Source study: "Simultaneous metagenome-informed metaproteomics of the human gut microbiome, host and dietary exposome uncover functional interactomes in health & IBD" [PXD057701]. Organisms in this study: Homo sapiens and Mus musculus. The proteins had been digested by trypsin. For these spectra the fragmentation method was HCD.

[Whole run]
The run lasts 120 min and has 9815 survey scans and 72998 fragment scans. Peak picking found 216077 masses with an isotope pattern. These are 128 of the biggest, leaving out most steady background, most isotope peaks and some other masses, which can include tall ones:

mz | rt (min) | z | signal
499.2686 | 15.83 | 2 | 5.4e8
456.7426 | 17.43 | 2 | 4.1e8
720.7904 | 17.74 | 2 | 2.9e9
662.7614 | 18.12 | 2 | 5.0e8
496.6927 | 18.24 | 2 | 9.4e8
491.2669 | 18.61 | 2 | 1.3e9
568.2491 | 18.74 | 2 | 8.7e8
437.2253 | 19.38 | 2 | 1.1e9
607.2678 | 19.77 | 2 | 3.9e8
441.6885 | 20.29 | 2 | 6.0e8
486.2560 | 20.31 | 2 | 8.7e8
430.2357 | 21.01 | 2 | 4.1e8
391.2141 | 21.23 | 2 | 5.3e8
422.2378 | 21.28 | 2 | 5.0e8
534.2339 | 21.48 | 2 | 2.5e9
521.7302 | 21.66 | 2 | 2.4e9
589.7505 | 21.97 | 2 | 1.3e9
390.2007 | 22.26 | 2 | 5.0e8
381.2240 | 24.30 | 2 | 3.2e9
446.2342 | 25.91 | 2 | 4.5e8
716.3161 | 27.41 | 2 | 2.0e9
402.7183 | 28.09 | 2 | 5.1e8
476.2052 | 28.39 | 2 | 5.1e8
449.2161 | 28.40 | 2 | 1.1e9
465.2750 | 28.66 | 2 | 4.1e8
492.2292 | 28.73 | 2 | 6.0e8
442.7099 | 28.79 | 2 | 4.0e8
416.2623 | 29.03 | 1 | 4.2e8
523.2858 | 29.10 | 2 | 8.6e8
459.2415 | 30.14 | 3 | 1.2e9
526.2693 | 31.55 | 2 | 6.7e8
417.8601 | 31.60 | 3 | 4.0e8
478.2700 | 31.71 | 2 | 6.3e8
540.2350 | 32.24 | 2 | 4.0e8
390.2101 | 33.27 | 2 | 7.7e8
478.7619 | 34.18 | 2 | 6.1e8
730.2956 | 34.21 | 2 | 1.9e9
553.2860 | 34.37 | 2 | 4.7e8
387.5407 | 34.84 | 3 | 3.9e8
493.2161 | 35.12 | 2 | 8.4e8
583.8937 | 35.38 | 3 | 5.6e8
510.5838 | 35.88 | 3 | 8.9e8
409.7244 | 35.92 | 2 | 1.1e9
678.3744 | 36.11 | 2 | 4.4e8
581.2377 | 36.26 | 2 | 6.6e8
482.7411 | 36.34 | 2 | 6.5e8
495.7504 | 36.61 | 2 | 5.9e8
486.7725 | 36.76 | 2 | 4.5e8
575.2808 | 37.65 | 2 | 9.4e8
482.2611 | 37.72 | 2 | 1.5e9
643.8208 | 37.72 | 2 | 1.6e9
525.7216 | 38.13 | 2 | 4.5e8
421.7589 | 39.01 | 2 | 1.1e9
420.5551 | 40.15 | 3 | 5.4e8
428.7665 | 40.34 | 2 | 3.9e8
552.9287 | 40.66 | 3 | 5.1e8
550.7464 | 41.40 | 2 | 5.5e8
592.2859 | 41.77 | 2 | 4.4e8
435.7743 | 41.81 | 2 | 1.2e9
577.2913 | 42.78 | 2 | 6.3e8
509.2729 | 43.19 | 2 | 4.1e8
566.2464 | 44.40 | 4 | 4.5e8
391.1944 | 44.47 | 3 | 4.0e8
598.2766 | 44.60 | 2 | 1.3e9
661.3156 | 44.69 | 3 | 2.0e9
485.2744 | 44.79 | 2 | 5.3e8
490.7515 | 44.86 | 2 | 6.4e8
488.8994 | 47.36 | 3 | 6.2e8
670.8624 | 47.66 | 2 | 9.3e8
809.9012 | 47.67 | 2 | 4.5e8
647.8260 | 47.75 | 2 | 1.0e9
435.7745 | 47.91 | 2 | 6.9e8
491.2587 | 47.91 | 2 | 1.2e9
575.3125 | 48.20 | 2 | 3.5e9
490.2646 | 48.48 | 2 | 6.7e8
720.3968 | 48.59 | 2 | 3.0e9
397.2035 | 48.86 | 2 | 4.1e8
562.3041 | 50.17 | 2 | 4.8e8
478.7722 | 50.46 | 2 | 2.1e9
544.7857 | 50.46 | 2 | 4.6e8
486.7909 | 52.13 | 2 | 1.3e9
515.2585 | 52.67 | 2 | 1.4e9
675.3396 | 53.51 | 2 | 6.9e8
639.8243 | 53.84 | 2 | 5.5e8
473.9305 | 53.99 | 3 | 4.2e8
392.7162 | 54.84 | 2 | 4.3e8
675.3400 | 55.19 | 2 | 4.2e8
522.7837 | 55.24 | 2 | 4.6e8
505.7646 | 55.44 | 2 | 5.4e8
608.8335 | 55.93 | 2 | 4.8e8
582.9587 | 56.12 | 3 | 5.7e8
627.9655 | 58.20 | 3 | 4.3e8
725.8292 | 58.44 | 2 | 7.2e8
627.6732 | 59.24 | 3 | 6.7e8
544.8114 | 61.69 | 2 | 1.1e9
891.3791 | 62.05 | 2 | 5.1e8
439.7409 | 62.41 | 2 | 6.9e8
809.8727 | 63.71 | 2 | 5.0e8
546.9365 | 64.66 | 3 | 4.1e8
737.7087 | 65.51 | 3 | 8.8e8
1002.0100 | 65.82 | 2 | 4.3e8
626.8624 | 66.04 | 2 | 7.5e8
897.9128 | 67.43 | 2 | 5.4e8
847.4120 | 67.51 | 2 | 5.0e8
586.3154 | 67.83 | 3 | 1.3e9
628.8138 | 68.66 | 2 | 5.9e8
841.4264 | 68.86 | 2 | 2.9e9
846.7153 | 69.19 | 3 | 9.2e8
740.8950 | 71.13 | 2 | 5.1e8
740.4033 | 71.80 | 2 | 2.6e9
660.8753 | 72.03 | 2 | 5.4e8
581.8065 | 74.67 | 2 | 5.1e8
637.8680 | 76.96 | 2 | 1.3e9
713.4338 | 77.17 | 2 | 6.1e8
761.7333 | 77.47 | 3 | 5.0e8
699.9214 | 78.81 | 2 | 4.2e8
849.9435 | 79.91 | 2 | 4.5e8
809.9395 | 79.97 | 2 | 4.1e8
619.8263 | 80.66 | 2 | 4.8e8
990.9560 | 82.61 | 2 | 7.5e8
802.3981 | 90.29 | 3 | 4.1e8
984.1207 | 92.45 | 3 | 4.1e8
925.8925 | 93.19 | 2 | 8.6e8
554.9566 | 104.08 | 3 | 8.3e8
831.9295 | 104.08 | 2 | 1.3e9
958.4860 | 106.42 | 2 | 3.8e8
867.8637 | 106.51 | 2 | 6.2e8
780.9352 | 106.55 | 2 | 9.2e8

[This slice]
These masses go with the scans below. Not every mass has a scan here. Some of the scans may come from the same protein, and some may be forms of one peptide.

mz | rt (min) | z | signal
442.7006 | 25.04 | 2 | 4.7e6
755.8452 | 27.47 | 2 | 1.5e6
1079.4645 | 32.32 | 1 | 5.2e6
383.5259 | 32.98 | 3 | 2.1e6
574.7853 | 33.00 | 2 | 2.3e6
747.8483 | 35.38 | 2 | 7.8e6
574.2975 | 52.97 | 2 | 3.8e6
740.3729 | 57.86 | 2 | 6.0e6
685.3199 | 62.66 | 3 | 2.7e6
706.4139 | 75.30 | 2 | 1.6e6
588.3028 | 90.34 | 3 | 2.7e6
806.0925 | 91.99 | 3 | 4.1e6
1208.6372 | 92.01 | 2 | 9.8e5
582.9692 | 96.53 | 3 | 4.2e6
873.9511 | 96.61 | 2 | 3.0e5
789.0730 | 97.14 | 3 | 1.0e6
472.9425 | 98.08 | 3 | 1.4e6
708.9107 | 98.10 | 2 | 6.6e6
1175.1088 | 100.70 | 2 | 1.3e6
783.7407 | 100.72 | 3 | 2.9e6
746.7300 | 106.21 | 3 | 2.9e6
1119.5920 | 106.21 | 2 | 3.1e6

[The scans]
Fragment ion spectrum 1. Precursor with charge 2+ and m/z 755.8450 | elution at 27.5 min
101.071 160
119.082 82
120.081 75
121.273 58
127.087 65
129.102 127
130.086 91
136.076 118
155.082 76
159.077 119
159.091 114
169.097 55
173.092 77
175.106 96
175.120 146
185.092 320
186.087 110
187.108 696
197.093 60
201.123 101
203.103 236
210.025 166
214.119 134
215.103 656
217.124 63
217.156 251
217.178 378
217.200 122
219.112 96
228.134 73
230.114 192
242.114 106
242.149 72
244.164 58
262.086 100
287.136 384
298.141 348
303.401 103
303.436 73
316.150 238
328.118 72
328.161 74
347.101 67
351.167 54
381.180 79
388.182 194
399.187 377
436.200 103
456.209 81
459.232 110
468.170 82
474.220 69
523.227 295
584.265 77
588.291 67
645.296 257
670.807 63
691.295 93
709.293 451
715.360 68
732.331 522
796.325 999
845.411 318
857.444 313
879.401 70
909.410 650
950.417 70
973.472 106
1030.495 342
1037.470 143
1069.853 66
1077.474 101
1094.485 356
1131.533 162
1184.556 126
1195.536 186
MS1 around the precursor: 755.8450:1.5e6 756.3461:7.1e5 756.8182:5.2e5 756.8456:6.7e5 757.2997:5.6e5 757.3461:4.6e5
Peptide candidates:
* DVTTGQLSGESNM(ox)R: confident
Annotated peaks:
175.120	y1
436.200	y3
523.227	y4
709.293	y6
796.325	y7
909.410	y8
1037.470	y9
1094.485	y10
1195.536	y11
215.103	b2
316.150	b3
474.220	b5
715.360	b7
459.232	y4-64
645.296	y6-64
732.331	y7-64
845.411	y8-64
973.472	y9-64
1030.495	y10-64
1077.474	y10-17
1131.533	y11-64
197.093	b2-18
298.141	b3-18
399.187	b4-18
456.209	b5-18
584.265	b6-18
187.108	a2
159.077	int TG
175.106	int TT-28
185.092	int TT-18
186.087	int GQ
201.123	int VT
203.103	int TT
242.149	int QL
262.086	int NM(ox)
287.136	int TGQ
388.182	int TTGQ
101.071	imm. Q

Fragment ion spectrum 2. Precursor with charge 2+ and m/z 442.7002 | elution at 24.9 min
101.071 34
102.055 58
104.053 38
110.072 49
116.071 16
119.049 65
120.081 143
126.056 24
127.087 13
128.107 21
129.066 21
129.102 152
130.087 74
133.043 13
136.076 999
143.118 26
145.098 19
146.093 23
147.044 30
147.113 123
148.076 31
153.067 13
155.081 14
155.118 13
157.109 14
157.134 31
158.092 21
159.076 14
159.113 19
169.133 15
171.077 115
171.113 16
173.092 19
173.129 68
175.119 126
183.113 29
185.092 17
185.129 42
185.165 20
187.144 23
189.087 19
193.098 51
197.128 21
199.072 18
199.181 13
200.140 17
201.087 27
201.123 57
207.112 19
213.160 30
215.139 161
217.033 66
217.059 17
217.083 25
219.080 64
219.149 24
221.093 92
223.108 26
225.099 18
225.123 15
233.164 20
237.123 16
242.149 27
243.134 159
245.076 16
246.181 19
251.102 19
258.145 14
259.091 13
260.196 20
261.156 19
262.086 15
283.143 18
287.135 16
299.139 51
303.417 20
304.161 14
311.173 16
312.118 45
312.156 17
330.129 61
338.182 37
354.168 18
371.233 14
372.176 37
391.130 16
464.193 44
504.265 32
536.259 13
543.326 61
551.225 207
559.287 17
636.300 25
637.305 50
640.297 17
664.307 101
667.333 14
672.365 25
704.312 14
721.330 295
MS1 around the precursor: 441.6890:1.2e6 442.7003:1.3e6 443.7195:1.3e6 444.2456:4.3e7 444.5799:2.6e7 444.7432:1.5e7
Peptide candidates:
* YGLSC(cam)ER: confident
Annotated peaks:
175.119	y1
304.161	y2
464.193	y3
551.225	y4
664.307	y5
721.330	y6
221.093	b2
157.109	y1-18
158.092	y1-17
287.135	y2-17
193.098	a2
258.145	int GLS
102.055	imm. E
133.043	imm. C(cam)
136.076	imm. Y

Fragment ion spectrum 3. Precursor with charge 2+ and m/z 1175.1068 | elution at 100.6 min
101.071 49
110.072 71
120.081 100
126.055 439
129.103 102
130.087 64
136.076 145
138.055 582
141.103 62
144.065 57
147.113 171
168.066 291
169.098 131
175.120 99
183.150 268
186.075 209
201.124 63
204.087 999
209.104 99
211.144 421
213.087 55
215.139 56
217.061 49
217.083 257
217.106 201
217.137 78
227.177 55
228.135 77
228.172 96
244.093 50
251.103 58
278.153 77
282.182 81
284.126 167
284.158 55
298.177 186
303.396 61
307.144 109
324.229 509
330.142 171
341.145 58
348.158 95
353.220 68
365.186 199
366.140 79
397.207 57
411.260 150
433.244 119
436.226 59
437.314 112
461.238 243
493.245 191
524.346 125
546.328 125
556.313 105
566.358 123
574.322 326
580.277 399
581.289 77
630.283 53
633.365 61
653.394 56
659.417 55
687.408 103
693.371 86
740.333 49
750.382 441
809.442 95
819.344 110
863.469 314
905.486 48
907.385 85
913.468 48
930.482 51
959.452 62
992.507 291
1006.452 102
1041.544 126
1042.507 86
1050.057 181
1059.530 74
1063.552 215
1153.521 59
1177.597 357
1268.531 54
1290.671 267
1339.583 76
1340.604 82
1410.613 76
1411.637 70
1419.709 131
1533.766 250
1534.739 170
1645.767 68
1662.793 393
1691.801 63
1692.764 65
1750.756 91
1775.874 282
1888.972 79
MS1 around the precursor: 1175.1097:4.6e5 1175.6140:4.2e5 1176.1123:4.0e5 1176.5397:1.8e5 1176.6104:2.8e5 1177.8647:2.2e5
Peptide candidates:
* YSPLLLENELNAELGLSGASMK: confident
Annotated peaks:
147.113	y1
278.153	y2
365.186	y3
436.226	y4
493.245	y5
580.277	y6
693.371	y7
750.382	y8
863.469	y9
992.507	y10
1063.552	y11
1177.597	y12
1290.671	y13
1419.709	y14
1533.766	y15
1662.793	y16
1775.874	y17
1888.972	y18
1050.057	y20^2+
251.103	b2
348.158	b3
461.238	b4
574.322	b5
687.408	b6
930.482	b8
1059.530	b9
129.103	y1-18
130.087	y1-17
1645.767	y16-17
330.142	b3-18
556.313	b5-18
913.468	b8-17
1041.544	b9-18
1042.507	b9-17
433.244	a4
546.328	a5
659.417	a6
183.150	int PL-28
201.124	int LS
211.144	int PL
227.177	int LL
228.135	int LN
244.093	int EN
298.177	int SPL
324.229	int PLL
411.260	int SPLL
437.314	int PLLL
566.358	int PLLLE
136.076	imm. Y

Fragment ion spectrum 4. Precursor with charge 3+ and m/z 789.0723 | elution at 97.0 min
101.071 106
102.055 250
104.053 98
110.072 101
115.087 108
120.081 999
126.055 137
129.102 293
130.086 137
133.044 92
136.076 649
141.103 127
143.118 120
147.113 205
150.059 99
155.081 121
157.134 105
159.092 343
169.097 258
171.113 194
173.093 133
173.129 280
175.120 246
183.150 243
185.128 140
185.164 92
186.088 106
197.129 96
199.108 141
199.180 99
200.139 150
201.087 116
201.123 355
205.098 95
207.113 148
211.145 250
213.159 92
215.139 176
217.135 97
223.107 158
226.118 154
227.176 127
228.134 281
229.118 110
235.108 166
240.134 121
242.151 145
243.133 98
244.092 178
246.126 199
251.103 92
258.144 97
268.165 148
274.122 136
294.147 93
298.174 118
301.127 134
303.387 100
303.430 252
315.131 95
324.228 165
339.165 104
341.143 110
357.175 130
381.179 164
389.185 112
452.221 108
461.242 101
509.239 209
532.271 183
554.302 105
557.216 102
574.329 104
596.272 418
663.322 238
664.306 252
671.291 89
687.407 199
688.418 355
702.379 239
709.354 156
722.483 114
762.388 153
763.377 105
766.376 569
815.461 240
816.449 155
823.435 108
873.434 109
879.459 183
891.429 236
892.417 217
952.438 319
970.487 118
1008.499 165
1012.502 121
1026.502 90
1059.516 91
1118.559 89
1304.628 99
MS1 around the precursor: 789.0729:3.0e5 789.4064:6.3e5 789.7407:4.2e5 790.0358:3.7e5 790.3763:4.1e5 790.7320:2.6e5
Relative to scan 3, the neutral mass is about 16.00 Da heavier. The peaks in common include that scan's b2, b4, b5, b6 and y1. Shifted by that mass: scan 3's y2 to 294.147, y3 to 381.179, y4 to 452.221, y5 to 509.239, y6 to 596.272.
Peptide candidates:
* YSPLLLENELNAELGLSGASM(ox)K: confident
Annotated peaks:
147.113	y1
294.147	y2
381.179	y3
452.221	y4
509.239	y5
596.272	y6
709.354	y7
766.376	y8
879.459	y9
1008.499	y10
251.103	b2
461.242	b4
574.329	b5
687.407	b6
816.449	b7
129.102	y1-18
130.086	y1-17
532.271	y6-64
702.379	y8-64
815.461	y9-64
223.107	a2
240.134	int GLS-18
258.144	int GLS
298.174	int SPL
315.131	int NAE
324.228	int PLL
339.165	int LEN-18
357.175	int LEN
102.055	imm. E
104.053	imm. M
136.076	imm. Y

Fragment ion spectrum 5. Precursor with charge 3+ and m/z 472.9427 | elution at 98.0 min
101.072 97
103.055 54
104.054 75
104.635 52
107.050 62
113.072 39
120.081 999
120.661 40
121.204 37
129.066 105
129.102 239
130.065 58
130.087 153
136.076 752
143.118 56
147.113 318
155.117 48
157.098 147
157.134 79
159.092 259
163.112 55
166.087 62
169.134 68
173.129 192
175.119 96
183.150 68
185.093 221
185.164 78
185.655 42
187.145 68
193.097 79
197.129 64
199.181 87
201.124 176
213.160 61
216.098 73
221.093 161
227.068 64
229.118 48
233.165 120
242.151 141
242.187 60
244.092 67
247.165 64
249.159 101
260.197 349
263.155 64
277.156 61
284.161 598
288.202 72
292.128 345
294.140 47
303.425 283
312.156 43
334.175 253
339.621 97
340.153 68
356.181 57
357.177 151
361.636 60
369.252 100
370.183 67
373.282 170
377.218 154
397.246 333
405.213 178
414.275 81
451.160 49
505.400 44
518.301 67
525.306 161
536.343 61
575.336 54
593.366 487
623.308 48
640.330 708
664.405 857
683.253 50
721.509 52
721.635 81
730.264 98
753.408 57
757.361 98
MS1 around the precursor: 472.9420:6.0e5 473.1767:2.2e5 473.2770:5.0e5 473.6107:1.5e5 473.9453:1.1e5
Peptide candidates:
* SPVLQDIAGYLLK: confident
Annotated peaks:
147.113	y1
260.197	y2
373.282	y3
187.145	y3^2+
536.343	y4
593.366	y5
664.405	y6
185.093	b2
284.161	b3
397.246	b4
525.306	b5
640.330	b6
753.408	b7
129.102	y1-18
130.087	y1-17
242.187	y2-18
623.308	b6-17
157.098	a2
369.252	a4
129.066	int AG
169.134	int PV-28
185.164	int VL-28
193.097	int GY-28
197.129	int PV
201.124	int DI-28
213.160	int VL
216.098	int QD-28
221.093	int GY
229.118	int DI
242.151	int LQ
244.092	int QD
249.159	int YL-28
277.156	int YL
292.128	int AGY
334.175	int GYL
357.177	int LQD
405.213	int IAGY
101.072	imm. Q
136.076	imm. Y

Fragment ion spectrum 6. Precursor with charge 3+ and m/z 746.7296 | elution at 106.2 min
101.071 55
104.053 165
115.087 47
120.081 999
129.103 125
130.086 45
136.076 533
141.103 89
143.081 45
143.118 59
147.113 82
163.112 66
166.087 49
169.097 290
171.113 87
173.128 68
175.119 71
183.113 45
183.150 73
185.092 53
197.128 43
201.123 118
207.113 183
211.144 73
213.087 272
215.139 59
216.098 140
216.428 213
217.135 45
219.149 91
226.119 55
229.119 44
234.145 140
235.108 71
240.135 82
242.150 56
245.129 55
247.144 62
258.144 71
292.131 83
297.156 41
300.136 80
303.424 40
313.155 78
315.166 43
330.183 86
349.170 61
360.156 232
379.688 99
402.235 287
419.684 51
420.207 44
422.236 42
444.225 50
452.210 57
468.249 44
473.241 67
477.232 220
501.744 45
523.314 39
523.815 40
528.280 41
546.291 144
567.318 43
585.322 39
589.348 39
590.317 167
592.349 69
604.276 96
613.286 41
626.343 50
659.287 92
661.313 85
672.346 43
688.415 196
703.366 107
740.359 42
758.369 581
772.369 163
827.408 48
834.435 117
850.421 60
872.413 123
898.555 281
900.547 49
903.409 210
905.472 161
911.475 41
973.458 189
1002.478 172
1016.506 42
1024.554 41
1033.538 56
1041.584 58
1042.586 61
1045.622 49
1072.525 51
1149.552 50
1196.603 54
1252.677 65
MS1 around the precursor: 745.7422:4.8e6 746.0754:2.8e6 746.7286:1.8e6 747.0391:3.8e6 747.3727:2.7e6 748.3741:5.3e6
Peptide candidates:
* AALTEVSLGSIYQAMILGADSK: confident
Annotated peaks:
147.113	y1
234.145	y2
349.170	y3
420.207	y4
477.232	y5
590.317	y6
834.435	y8
905.472	y9
1033.538	y10
1196.603	y11
143.081	b2
585.322	b6
672.346	b7
1042.586	b11
129.103	y1-18
130.086	y1-17
166.087	y3-18^2+
1016.506	y10-17
468.249	b5-18
567.318	b6-18
911.475	b10-18
1024.554	b11-18
115.087	a2
240.135	int SLG-18
242.150	int LGA
258.144	int SLG
444.225	int QAMI
101.071	imm. Q
104.053	imm. M
136.076	imm. Y

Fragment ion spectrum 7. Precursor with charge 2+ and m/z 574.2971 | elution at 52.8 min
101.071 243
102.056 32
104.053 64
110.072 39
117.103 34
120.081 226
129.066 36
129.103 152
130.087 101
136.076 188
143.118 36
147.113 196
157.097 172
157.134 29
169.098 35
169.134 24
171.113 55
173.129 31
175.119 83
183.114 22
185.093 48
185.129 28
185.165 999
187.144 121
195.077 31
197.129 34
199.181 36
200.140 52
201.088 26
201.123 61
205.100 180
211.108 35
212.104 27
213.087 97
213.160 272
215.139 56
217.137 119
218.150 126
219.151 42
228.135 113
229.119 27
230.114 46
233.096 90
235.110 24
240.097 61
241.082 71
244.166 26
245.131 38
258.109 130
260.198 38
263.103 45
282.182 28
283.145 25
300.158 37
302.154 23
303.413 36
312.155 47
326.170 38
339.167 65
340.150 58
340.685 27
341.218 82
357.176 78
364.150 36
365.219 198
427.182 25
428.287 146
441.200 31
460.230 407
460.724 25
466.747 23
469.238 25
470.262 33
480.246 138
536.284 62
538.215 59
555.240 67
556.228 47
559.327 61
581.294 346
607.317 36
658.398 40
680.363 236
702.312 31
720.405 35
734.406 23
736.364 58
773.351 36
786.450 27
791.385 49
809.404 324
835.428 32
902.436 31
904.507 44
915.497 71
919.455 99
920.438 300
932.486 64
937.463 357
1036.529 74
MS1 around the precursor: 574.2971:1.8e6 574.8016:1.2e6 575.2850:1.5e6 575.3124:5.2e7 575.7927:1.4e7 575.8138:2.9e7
Peptide candidates:
* TMEQVMPALK: probable
Annotated peaks:
147.113	y1
260.198	y2
428.287	y4
559.327	y5
658.398	y6
786.450	y7
915.497	y8
233.096	b2
129.103	y1-18
130.087	y1-17
205.100	a2
101.071	imm. Q
102.056	imm. E
104.053	imm. M

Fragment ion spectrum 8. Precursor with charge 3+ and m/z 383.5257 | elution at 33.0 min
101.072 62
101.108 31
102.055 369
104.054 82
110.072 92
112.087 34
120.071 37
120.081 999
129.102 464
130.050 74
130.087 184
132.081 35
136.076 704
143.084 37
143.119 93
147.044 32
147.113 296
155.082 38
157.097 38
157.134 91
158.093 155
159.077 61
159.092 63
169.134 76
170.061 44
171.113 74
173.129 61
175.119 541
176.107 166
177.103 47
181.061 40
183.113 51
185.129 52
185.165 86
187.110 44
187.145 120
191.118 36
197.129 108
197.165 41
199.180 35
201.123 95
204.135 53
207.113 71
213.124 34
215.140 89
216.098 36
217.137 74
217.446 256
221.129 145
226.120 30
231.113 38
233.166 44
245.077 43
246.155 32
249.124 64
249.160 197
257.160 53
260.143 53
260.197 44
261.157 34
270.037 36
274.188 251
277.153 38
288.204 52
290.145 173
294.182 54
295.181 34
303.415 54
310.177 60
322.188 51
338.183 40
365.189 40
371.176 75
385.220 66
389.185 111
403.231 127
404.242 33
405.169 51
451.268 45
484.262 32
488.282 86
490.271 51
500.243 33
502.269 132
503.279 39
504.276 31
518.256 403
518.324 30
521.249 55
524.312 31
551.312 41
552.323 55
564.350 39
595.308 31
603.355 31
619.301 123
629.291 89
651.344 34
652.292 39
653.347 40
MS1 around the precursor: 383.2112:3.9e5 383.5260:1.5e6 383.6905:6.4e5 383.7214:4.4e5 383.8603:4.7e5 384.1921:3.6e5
Peptide candidates:
* KMELEDEVR: confident
Annotated peaks:
175.119	y1
274.188	y2
403.231	y3
518.256	y4
260.143	b2
389.185	b3
502.269	b4
158.093	y1-17
257.160	y2-17
385.220	y3-18
500.243	y4-18
629.291	y5-18
371.176	b3-18
484.262	b4-18
101.108	a1
102.055	imm. E
104.054	imm. M
112.087	imm. R-17

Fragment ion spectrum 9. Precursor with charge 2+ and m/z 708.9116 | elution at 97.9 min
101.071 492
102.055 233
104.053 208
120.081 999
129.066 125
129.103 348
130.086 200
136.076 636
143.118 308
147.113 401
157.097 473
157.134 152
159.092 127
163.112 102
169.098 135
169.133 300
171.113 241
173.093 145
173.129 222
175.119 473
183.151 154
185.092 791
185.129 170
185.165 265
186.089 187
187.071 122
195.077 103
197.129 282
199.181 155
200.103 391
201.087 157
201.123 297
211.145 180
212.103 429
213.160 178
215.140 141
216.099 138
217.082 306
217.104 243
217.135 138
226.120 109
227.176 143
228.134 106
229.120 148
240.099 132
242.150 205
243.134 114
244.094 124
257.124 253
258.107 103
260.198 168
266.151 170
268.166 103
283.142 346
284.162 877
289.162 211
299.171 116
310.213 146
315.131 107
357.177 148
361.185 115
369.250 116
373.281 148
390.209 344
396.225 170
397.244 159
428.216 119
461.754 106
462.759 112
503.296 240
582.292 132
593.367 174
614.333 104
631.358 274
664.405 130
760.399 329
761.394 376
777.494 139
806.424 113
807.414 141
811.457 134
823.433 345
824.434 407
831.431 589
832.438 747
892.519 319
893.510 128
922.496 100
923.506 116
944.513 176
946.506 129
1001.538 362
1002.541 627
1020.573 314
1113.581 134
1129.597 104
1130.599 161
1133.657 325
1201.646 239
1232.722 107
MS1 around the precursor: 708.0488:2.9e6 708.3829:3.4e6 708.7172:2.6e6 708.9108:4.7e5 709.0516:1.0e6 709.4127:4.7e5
The same neutral mass as scan 5, at another charge and at about the same time. Shared peaks include that scan's b2, b3, b4, y1, y2, y3, y5 and y6.
Peptide candidates:
* SPVLQDIAGYLLK: confident
Annotated peaks:
147.113	y1
260.198	y2
373.281	y3
593.367	y5
664.405	y6
777.494	y7
892.519	y8
1020.573	y9
1133.657	y10
1232.722	y11
185.092	b2
284.162	b3
397.244	b4
129.103	y1-18
130.086	y1-17
266.151	b3-18
157.097	a2
369.250	a4
242.150	int IAG
310.213	int PVL
357.177	int LQD
428.216	int QDIA
101.071	imm. Q
136.076	imm. Y

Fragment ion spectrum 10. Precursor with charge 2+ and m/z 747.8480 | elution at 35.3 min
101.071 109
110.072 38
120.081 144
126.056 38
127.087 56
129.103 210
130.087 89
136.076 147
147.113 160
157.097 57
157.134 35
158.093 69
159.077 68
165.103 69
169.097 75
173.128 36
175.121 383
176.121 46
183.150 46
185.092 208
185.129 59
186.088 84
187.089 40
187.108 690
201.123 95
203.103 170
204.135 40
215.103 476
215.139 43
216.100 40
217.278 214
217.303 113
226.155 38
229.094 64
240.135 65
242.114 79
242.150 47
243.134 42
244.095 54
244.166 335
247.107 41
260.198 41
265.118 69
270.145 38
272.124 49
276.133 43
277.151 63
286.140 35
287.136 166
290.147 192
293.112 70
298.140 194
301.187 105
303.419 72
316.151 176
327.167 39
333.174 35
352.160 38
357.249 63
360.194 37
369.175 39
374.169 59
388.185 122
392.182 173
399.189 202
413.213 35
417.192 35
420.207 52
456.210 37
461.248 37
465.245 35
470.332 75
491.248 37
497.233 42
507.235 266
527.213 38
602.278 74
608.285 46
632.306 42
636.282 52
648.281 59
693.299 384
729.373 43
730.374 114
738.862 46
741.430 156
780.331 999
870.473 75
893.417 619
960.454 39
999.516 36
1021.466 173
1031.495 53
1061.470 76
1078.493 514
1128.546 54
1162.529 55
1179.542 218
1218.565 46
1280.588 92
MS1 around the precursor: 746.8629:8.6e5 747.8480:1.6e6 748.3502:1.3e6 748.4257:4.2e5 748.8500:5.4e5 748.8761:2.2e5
Against scan 1, the neutral mass is about 15.99 Da lighter. Recurring here: scan 1's b2, b3 and y1. Shifted by that mass: that scan's y3 to 420.207, y4 to 507.235, y6 to 693.299, y7 to 780.331, y8 to 893.417.
Peptide candidates:
* DVTTGQLSGESNMR: confident
Annotated peaks:
175.121	y1
420.207	y3
507.235	y4
636.282	y5
693.299	y6
780.331	y7
893.417	y8
1021.466	y9
1078.493	y10
1179.542	y11
1280.588	y12
215.103	b2
316.151	b3
602.278	b6
158.093	y1-17
1061.470	y10-17
1162.529	y11-17
298.140	b3-18
399.189	b4-18
456.210	b5-18
187.108	a2
159.077	int TG
173.128	int VT-28
185.092	int TT-18
186.088	int GQ
201.123	int VT
203.103	int TT
242.150	int QL
287.136	int TGQ
388.185	int TTGQ
101.071	imm. Q

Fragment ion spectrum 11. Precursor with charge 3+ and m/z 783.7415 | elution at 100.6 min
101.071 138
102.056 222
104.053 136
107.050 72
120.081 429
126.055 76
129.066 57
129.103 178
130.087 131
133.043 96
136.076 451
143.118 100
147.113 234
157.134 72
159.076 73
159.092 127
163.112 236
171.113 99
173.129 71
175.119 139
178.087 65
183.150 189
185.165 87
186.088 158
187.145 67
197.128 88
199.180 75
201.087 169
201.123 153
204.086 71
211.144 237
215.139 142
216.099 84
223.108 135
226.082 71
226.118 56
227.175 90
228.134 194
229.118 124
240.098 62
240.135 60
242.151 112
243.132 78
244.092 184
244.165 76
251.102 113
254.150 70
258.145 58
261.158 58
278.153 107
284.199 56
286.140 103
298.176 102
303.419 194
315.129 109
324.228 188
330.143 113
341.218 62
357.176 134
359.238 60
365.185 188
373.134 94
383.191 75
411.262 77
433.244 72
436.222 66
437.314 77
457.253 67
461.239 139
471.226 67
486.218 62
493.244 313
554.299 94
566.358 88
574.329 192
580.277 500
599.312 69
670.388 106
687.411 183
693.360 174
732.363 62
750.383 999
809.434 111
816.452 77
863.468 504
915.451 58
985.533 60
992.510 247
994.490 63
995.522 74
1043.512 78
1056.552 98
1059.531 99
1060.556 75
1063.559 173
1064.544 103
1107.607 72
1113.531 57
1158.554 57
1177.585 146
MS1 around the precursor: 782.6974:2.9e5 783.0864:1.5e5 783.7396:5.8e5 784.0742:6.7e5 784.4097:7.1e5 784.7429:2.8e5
The same neutral mass as scan 3, at another charge and at about the same time. Shared peaks include that scan's y4, y5, y6, y7, y8, y9, y10 and y12.
Peptide candidates:
* YSPLLLENELNAELGLSGASMK: confident
Annotated peaks:
147.113	y1
278.153	y2
365.185	y3
436.222	y4
493.244	y5
580.277	y6
693.360	y7
750.383	y8
863.468	y9
992.510	y10
1177.585	y12
251.102	b2
461.239	b4
574.329	b5
687.411	b6
816.452	b7
1059.531	b9
129.103	y1-18
130.087	y1-17
330.143	b3-18
223.108	a2
433.244	a4
101.071	int GA-28
129.066	int GA
143.118	int LG-28
159.076	int AS
171.113	int LG
173.129	int LS-28
183.150	int PL-28
186.088	int NA
199.180	int LL-28
201.087	int AE
201.123	int LS
211.144	int PL
215.139	int LE-28
216.099	int SGA
226.082	int EN-18
227.175	int LL
228.134	int LN
240.135	int GLS-18
243.132	int LE
244.092	int EN
258.145	int GLS
284.199	int LGL
298.176	int SPL
315.129	int NAE
324.228	int PLL
357.176	int LEN
373.134	int ENE
411.262	int SPLL
437.314	int PLLL
486.218	int LENE
566.358	int PLLLE
102.056	imm. E
104.053	imm. M
136.076	imm. Y

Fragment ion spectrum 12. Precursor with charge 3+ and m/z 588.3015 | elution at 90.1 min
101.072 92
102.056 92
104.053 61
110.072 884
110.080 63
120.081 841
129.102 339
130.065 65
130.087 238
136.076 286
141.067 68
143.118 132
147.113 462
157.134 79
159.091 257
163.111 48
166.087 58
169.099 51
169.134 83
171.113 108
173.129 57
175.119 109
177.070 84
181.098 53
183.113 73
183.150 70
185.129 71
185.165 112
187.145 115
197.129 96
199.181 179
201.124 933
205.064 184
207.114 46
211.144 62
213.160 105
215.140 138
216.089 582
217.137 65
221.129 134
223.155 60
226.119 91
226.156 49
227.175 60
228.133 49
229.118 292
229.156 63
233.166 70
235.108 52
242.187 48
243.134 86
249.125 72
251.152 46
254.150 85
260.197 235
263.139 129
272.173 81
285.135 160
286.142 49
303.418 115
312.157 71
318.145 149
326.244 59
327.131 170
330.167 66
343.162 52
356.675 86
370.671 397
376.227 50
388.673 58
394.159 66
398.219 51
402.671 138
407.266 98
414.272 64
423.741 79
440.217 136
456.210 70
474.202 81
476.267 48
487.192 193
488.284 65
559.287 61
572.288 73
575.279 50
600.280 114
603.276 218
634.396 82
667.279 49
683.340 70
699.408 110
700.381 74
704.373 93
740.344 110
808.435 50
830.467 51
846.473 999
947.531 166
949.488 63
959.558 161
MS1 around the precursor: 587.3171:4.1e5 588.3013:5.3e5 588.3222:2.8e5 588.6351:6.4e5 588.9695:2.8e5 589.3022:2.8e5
Peptide candidates:
* M(ox)GLSDFHIPDNLFLK: confident
Annotated peaks:
147.113	y1
260.197	y2
407.266	y3
634.396	y5
846.473	y7
423.741	y7^2+
959.558	y8
808.435	y14^2+
205.064	b2
318.145	b3
667.279	b6
402.671	b7^2+
129.102	y1-18
130.087	y1-17
242.187	y2-18
141.067	b2-64
254.150	b3-64
456.210	b5-64
603.276	b6-64
177.070	a2
327.131	int PDN
343.162	int DNL
398.219	int FHI
440.217	int IPDN
487.192	int SDFH
488.284	int NLFL
104.053	imm. M
110.072	imm. H
120.081	imm. F

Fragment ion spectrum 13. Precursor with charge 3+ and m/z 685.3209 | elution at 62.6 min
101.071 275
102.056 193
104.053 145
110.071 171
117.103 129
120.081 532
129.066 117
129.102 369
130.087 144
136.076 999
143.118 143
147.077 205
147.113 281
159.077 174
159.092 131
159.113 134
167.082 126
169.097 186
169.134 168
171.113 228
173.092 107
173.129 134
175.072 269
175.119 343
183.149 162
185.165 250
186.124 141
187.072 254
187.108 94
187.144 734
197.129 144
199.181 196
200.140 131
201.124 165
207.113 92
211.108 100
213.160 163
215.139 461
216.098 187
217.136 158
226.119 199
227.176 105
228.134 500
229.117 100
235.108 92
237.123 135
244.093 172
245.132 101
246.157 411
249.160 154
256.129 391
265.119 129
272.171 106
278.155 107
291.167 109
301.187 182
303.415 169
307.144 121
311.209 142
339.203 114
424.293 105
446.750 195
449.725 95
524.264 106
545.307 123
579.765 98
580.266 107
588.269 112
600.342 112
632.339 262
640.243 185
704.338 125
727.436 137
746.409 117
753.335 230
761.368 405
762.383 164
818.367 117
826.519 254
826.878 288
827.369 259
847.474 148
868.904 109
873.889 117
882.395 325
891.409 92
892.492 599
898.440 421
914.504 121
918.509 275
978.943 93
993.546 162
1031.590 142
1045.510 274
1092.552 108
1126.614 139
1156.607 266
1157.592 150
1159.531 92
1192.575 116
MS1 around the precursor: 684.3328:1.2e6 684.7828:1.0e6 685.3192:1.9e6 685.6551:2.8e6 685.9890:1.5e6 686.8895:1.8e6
Peptide candidates:
* SSVQMNTNFFHESGLEAR: confident
Annotated peaks:
175.119	y1
246.157	y2
545.307	y5
632.339	y6
898.440	y8
449.725	y8^2+
1045.510	y9
1192.575	y10
704.338	y12^2+
826.878	y14^2+
175.072	b2
818.367	y14-17^2+
882.395	y15-17^2+
256.129	b3-18
147.077	a2
101.071	imm. Q
102.056	imm. E
104.053	imm. M
110.071	imm. H
120.081	imm. F

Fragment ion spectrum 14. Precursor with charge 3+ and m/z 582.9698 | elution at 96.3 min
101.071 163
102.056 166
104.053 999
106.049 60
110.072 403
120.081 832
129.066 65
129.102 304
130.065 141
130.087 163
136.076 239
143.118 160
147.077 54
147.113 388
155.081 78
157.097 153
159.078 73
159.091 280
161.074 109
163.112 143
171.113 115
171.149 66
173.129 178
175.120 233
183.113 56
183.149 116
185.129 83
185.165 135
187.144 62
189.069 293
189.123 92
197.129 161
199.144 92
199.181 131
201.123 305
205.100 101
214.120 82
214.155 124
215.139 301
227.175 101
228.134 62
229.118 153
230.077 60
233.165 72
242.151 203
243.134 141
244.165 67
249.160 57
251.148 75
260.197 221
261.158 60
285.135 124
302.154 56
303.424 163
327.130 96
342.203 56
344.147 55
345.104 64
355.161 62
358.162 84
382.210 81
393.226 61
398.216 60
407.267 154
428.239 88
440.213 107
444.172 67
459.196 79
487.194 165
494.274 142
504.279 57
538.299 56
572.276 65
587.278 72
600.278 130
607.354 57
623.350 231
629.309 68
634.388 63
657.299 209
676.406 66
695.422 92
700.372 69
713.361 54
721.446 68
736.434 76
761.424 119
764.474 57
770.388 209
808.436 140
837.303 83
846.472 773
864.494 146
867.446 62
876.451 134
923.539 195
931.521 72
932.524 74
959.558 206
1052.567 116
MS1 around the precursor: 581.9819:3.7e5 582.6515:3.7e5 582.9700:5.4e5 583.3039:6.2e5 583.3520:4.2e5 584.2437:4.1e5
Compared with scan 12, this peptide measures about 16.00 Da lighter. Recurring here: scan 12's y1, y2, y3, y5, y7, y8 and y14^2+. Shifted by that mass: scan 12's b2 to 189.069, b3 to 302.154.
Peptide candidates:
* MGLSDFHIPDNLFLK: confident
Annotated peaks:
147.113	y1
260.197	y2
407.267	y3
634.388	y5
846.472	y7
959.558	y8
808.436	y14^2+
189.069	b2
302.154	b3
129.102	y1-18
130.087	y1-17
161.074	a2
327.130	int PDN
398.216	int FHI
440.213	int IPDN
487.194	int SDFH
700.372	int PDNLFL
104.053	imm. M
110.072	imm. H
120.081	imm. F

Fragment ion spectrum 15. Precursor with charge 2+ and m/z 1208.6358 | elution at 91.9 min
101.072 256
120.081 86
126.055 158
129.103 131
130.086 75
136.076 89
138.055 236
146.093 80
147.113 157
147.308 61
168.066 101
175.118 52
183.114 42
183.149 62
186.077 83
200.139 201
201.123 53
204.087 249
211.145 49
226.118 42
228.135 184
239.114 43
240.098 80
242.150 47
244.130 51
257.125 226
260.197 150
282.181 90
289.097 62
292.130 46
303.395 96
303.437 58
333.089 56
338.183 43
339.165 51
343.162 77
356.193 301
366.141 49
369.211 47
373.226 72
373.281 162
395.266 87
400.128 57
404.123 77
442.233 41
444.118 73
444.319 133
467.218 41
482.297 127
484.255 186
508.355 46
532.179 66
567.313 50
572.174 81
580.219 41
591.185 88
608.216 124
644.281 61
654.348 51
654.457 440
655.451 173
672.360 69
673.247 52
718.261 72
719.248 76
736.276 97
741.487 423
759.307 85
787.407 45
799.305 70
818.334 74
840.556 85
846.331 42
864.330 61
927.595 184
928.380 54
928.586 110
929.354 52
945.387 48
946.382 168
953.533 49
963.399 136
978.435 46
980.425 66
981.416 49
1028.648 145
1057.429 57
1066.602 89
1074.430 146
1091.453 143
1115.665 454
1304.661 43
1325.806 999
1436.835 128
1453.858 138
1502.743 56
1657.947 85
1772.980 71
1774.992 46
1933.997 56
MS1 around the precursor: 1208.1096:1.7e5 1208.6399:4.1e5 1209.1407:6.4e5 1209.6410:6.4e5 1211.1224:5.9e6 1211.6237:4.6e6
Peptide candidates:
* NLQQC(cam)DGFQPISTSVSPLALIK: confident
Annotated peaks:
147.113	y1
260.197	y2
373.281	y3
444.319	y4
654.457	y6
741.487	y7
840.556	y8
927.595	y9
1028.648	y10
1115.665	y11
1325.806	y13
1453.858	y14
1657.947	y16
1772.980	y17
228.135	b2
356.193	b3
484.255	b4
644.281	b5
759.307	b6
963.399	b8
1091.453	b9
129.103	y1-18
130.086	y1-17
1436.835	y14-17
338.183	b3-18
339.165	b3-17
467.218	b4-17
799.305	b7-17
945.387	b8-18
946.382	b8-17
1074.430	b9-17
200.139	a2
183.114	int IS-18
183.149	int PI-28
201.123	int IS
211.145	int PI
226.118	int QP
242.150	int LQ
257.125	int QQ
282.181	int PLA
289.097	int QC(cam)
333.089	int C(cam)DG
369.211	int SPLA
395.266	int PLAL
404.123	int QC(cam)D
532.179	int QQC(cam)D
101.072	imm. Q
120.081	imm. F

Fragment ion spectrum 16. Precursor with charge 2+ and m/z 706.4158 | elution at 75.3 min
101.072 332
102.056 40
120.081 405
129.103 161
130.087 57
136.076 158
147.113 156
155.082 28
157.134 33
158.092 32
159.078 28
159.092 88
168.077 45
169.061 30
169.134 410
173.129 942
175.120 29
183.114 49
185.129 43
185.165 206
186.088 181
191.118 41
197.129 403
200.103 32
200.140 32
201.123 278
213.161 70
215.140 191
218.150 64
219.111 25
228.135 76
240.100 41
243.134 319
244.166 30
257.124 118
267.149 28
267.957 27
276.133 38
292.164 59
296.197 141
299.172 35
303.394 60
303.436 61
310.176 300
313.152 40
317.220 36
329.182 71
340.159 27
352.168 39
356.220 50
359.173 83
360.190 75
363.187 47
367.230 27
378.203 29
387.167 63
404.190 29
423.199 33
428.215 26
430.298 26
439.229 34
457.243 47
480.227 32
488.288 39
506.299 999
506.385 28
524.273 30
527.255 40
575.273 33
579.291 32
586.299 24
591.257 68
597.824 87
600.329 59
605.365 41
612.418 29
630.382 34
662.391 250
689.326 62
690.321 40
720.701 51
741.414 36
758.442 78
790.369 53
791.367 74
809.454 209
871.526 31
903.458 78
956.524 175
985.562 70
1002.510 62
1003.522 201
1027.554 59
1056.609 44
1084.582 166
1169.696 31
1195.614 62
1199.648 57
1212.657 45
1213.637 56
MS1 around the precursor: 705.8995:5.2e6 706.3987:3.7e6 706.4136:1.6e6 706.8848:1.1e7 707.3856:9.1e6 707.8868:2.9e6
Peptide candidates:
* LELANIQAELVAK: probable
Annotated peaks:
147.113	y1
218.150	y2
317.220	y3
430.298	y4
630.382	y6
758.442	y7
871.526	y8
985.562	y9
1056.609	y10
1169.696	y11
243.134	b2
356.220	b3
129.103	y1-18
130.087	y1-17
200.140	y2-18
201.123	y2-17
741.414	y7-17
524.273	b5-17
215.140	a2
101.072	imm. Q
102.056	imm. E

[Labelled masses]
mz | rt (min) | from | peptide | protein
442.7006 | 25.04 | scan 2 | YGLSC(cam)ER | Apob
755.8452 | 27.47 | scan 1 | DVTTGQLSGESNM(ox)R | Apob
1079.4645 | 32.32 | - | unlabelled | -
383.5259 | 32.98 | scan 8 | KMELEDEVR | Apob
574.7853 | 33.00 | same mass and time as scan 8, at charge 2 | KMELEDEVR | Apob
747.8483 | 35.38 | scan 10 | DVTTGQLSGESNMR | Apob
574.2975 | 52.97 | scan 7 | TMEQVMPALK | Apob
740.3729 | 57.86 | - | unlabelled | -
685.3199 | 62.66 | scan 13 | SSVQMNTNFFHESGLEAR | Apob
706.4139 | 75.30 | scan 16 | LELANIQAELVAK | Apob
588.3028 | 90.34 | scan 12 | M(ox)GLSDFHIPDNLFLK | Apob
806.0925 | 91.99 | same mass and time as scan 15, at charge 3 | NLQQC(cam)DGFQPISTSVSPLALIK | Apob
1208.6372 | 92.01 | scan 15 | NLQQC(cam)DGFQPISTSVSPLALIK | Apob
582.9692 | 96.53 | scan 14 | MGLSDFHIPDNLFLK | Apob
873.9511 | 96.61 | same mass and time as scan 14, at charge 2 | MGLSDFHIPDNLFLK | Apob
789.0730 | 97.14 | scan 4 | YSPLLLENELNAELGLSGASM(ox)K | Apob
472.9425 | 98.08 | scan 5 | SPVLQDIAGYLLK | Apob
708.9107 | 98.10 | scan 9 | SPVLQDIAGYLLK | Apob
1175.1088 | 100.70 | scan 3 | YSPLLLENELNAELGLSGASMK | Apob
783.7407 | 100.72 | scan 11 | YSPLLLENELNAELGLSGASMK | Apob
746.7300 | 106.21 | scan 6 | AALTEVSLGSIYQAMILGADSK | Apob
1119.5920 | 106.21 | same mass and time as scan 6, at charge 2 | AALTEVSLGSIYQAMILGADSK | Apob

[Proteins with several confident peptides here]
- Scans 1, 2, 3, 4, 5, 6, 7, 8, 9, 10, 11, 12, 13, 14, 15 and 16: 11 peptides of Apolipoprotein B-100 (Apob, E9Q414, Mus musculus). These scans cover residues 208-229, 460-472, 498-507, 533-541, 864-876, 897-914, 1266-1280, 1501-1521, 1662-1683 and 1703-1724 of its 4505 residues.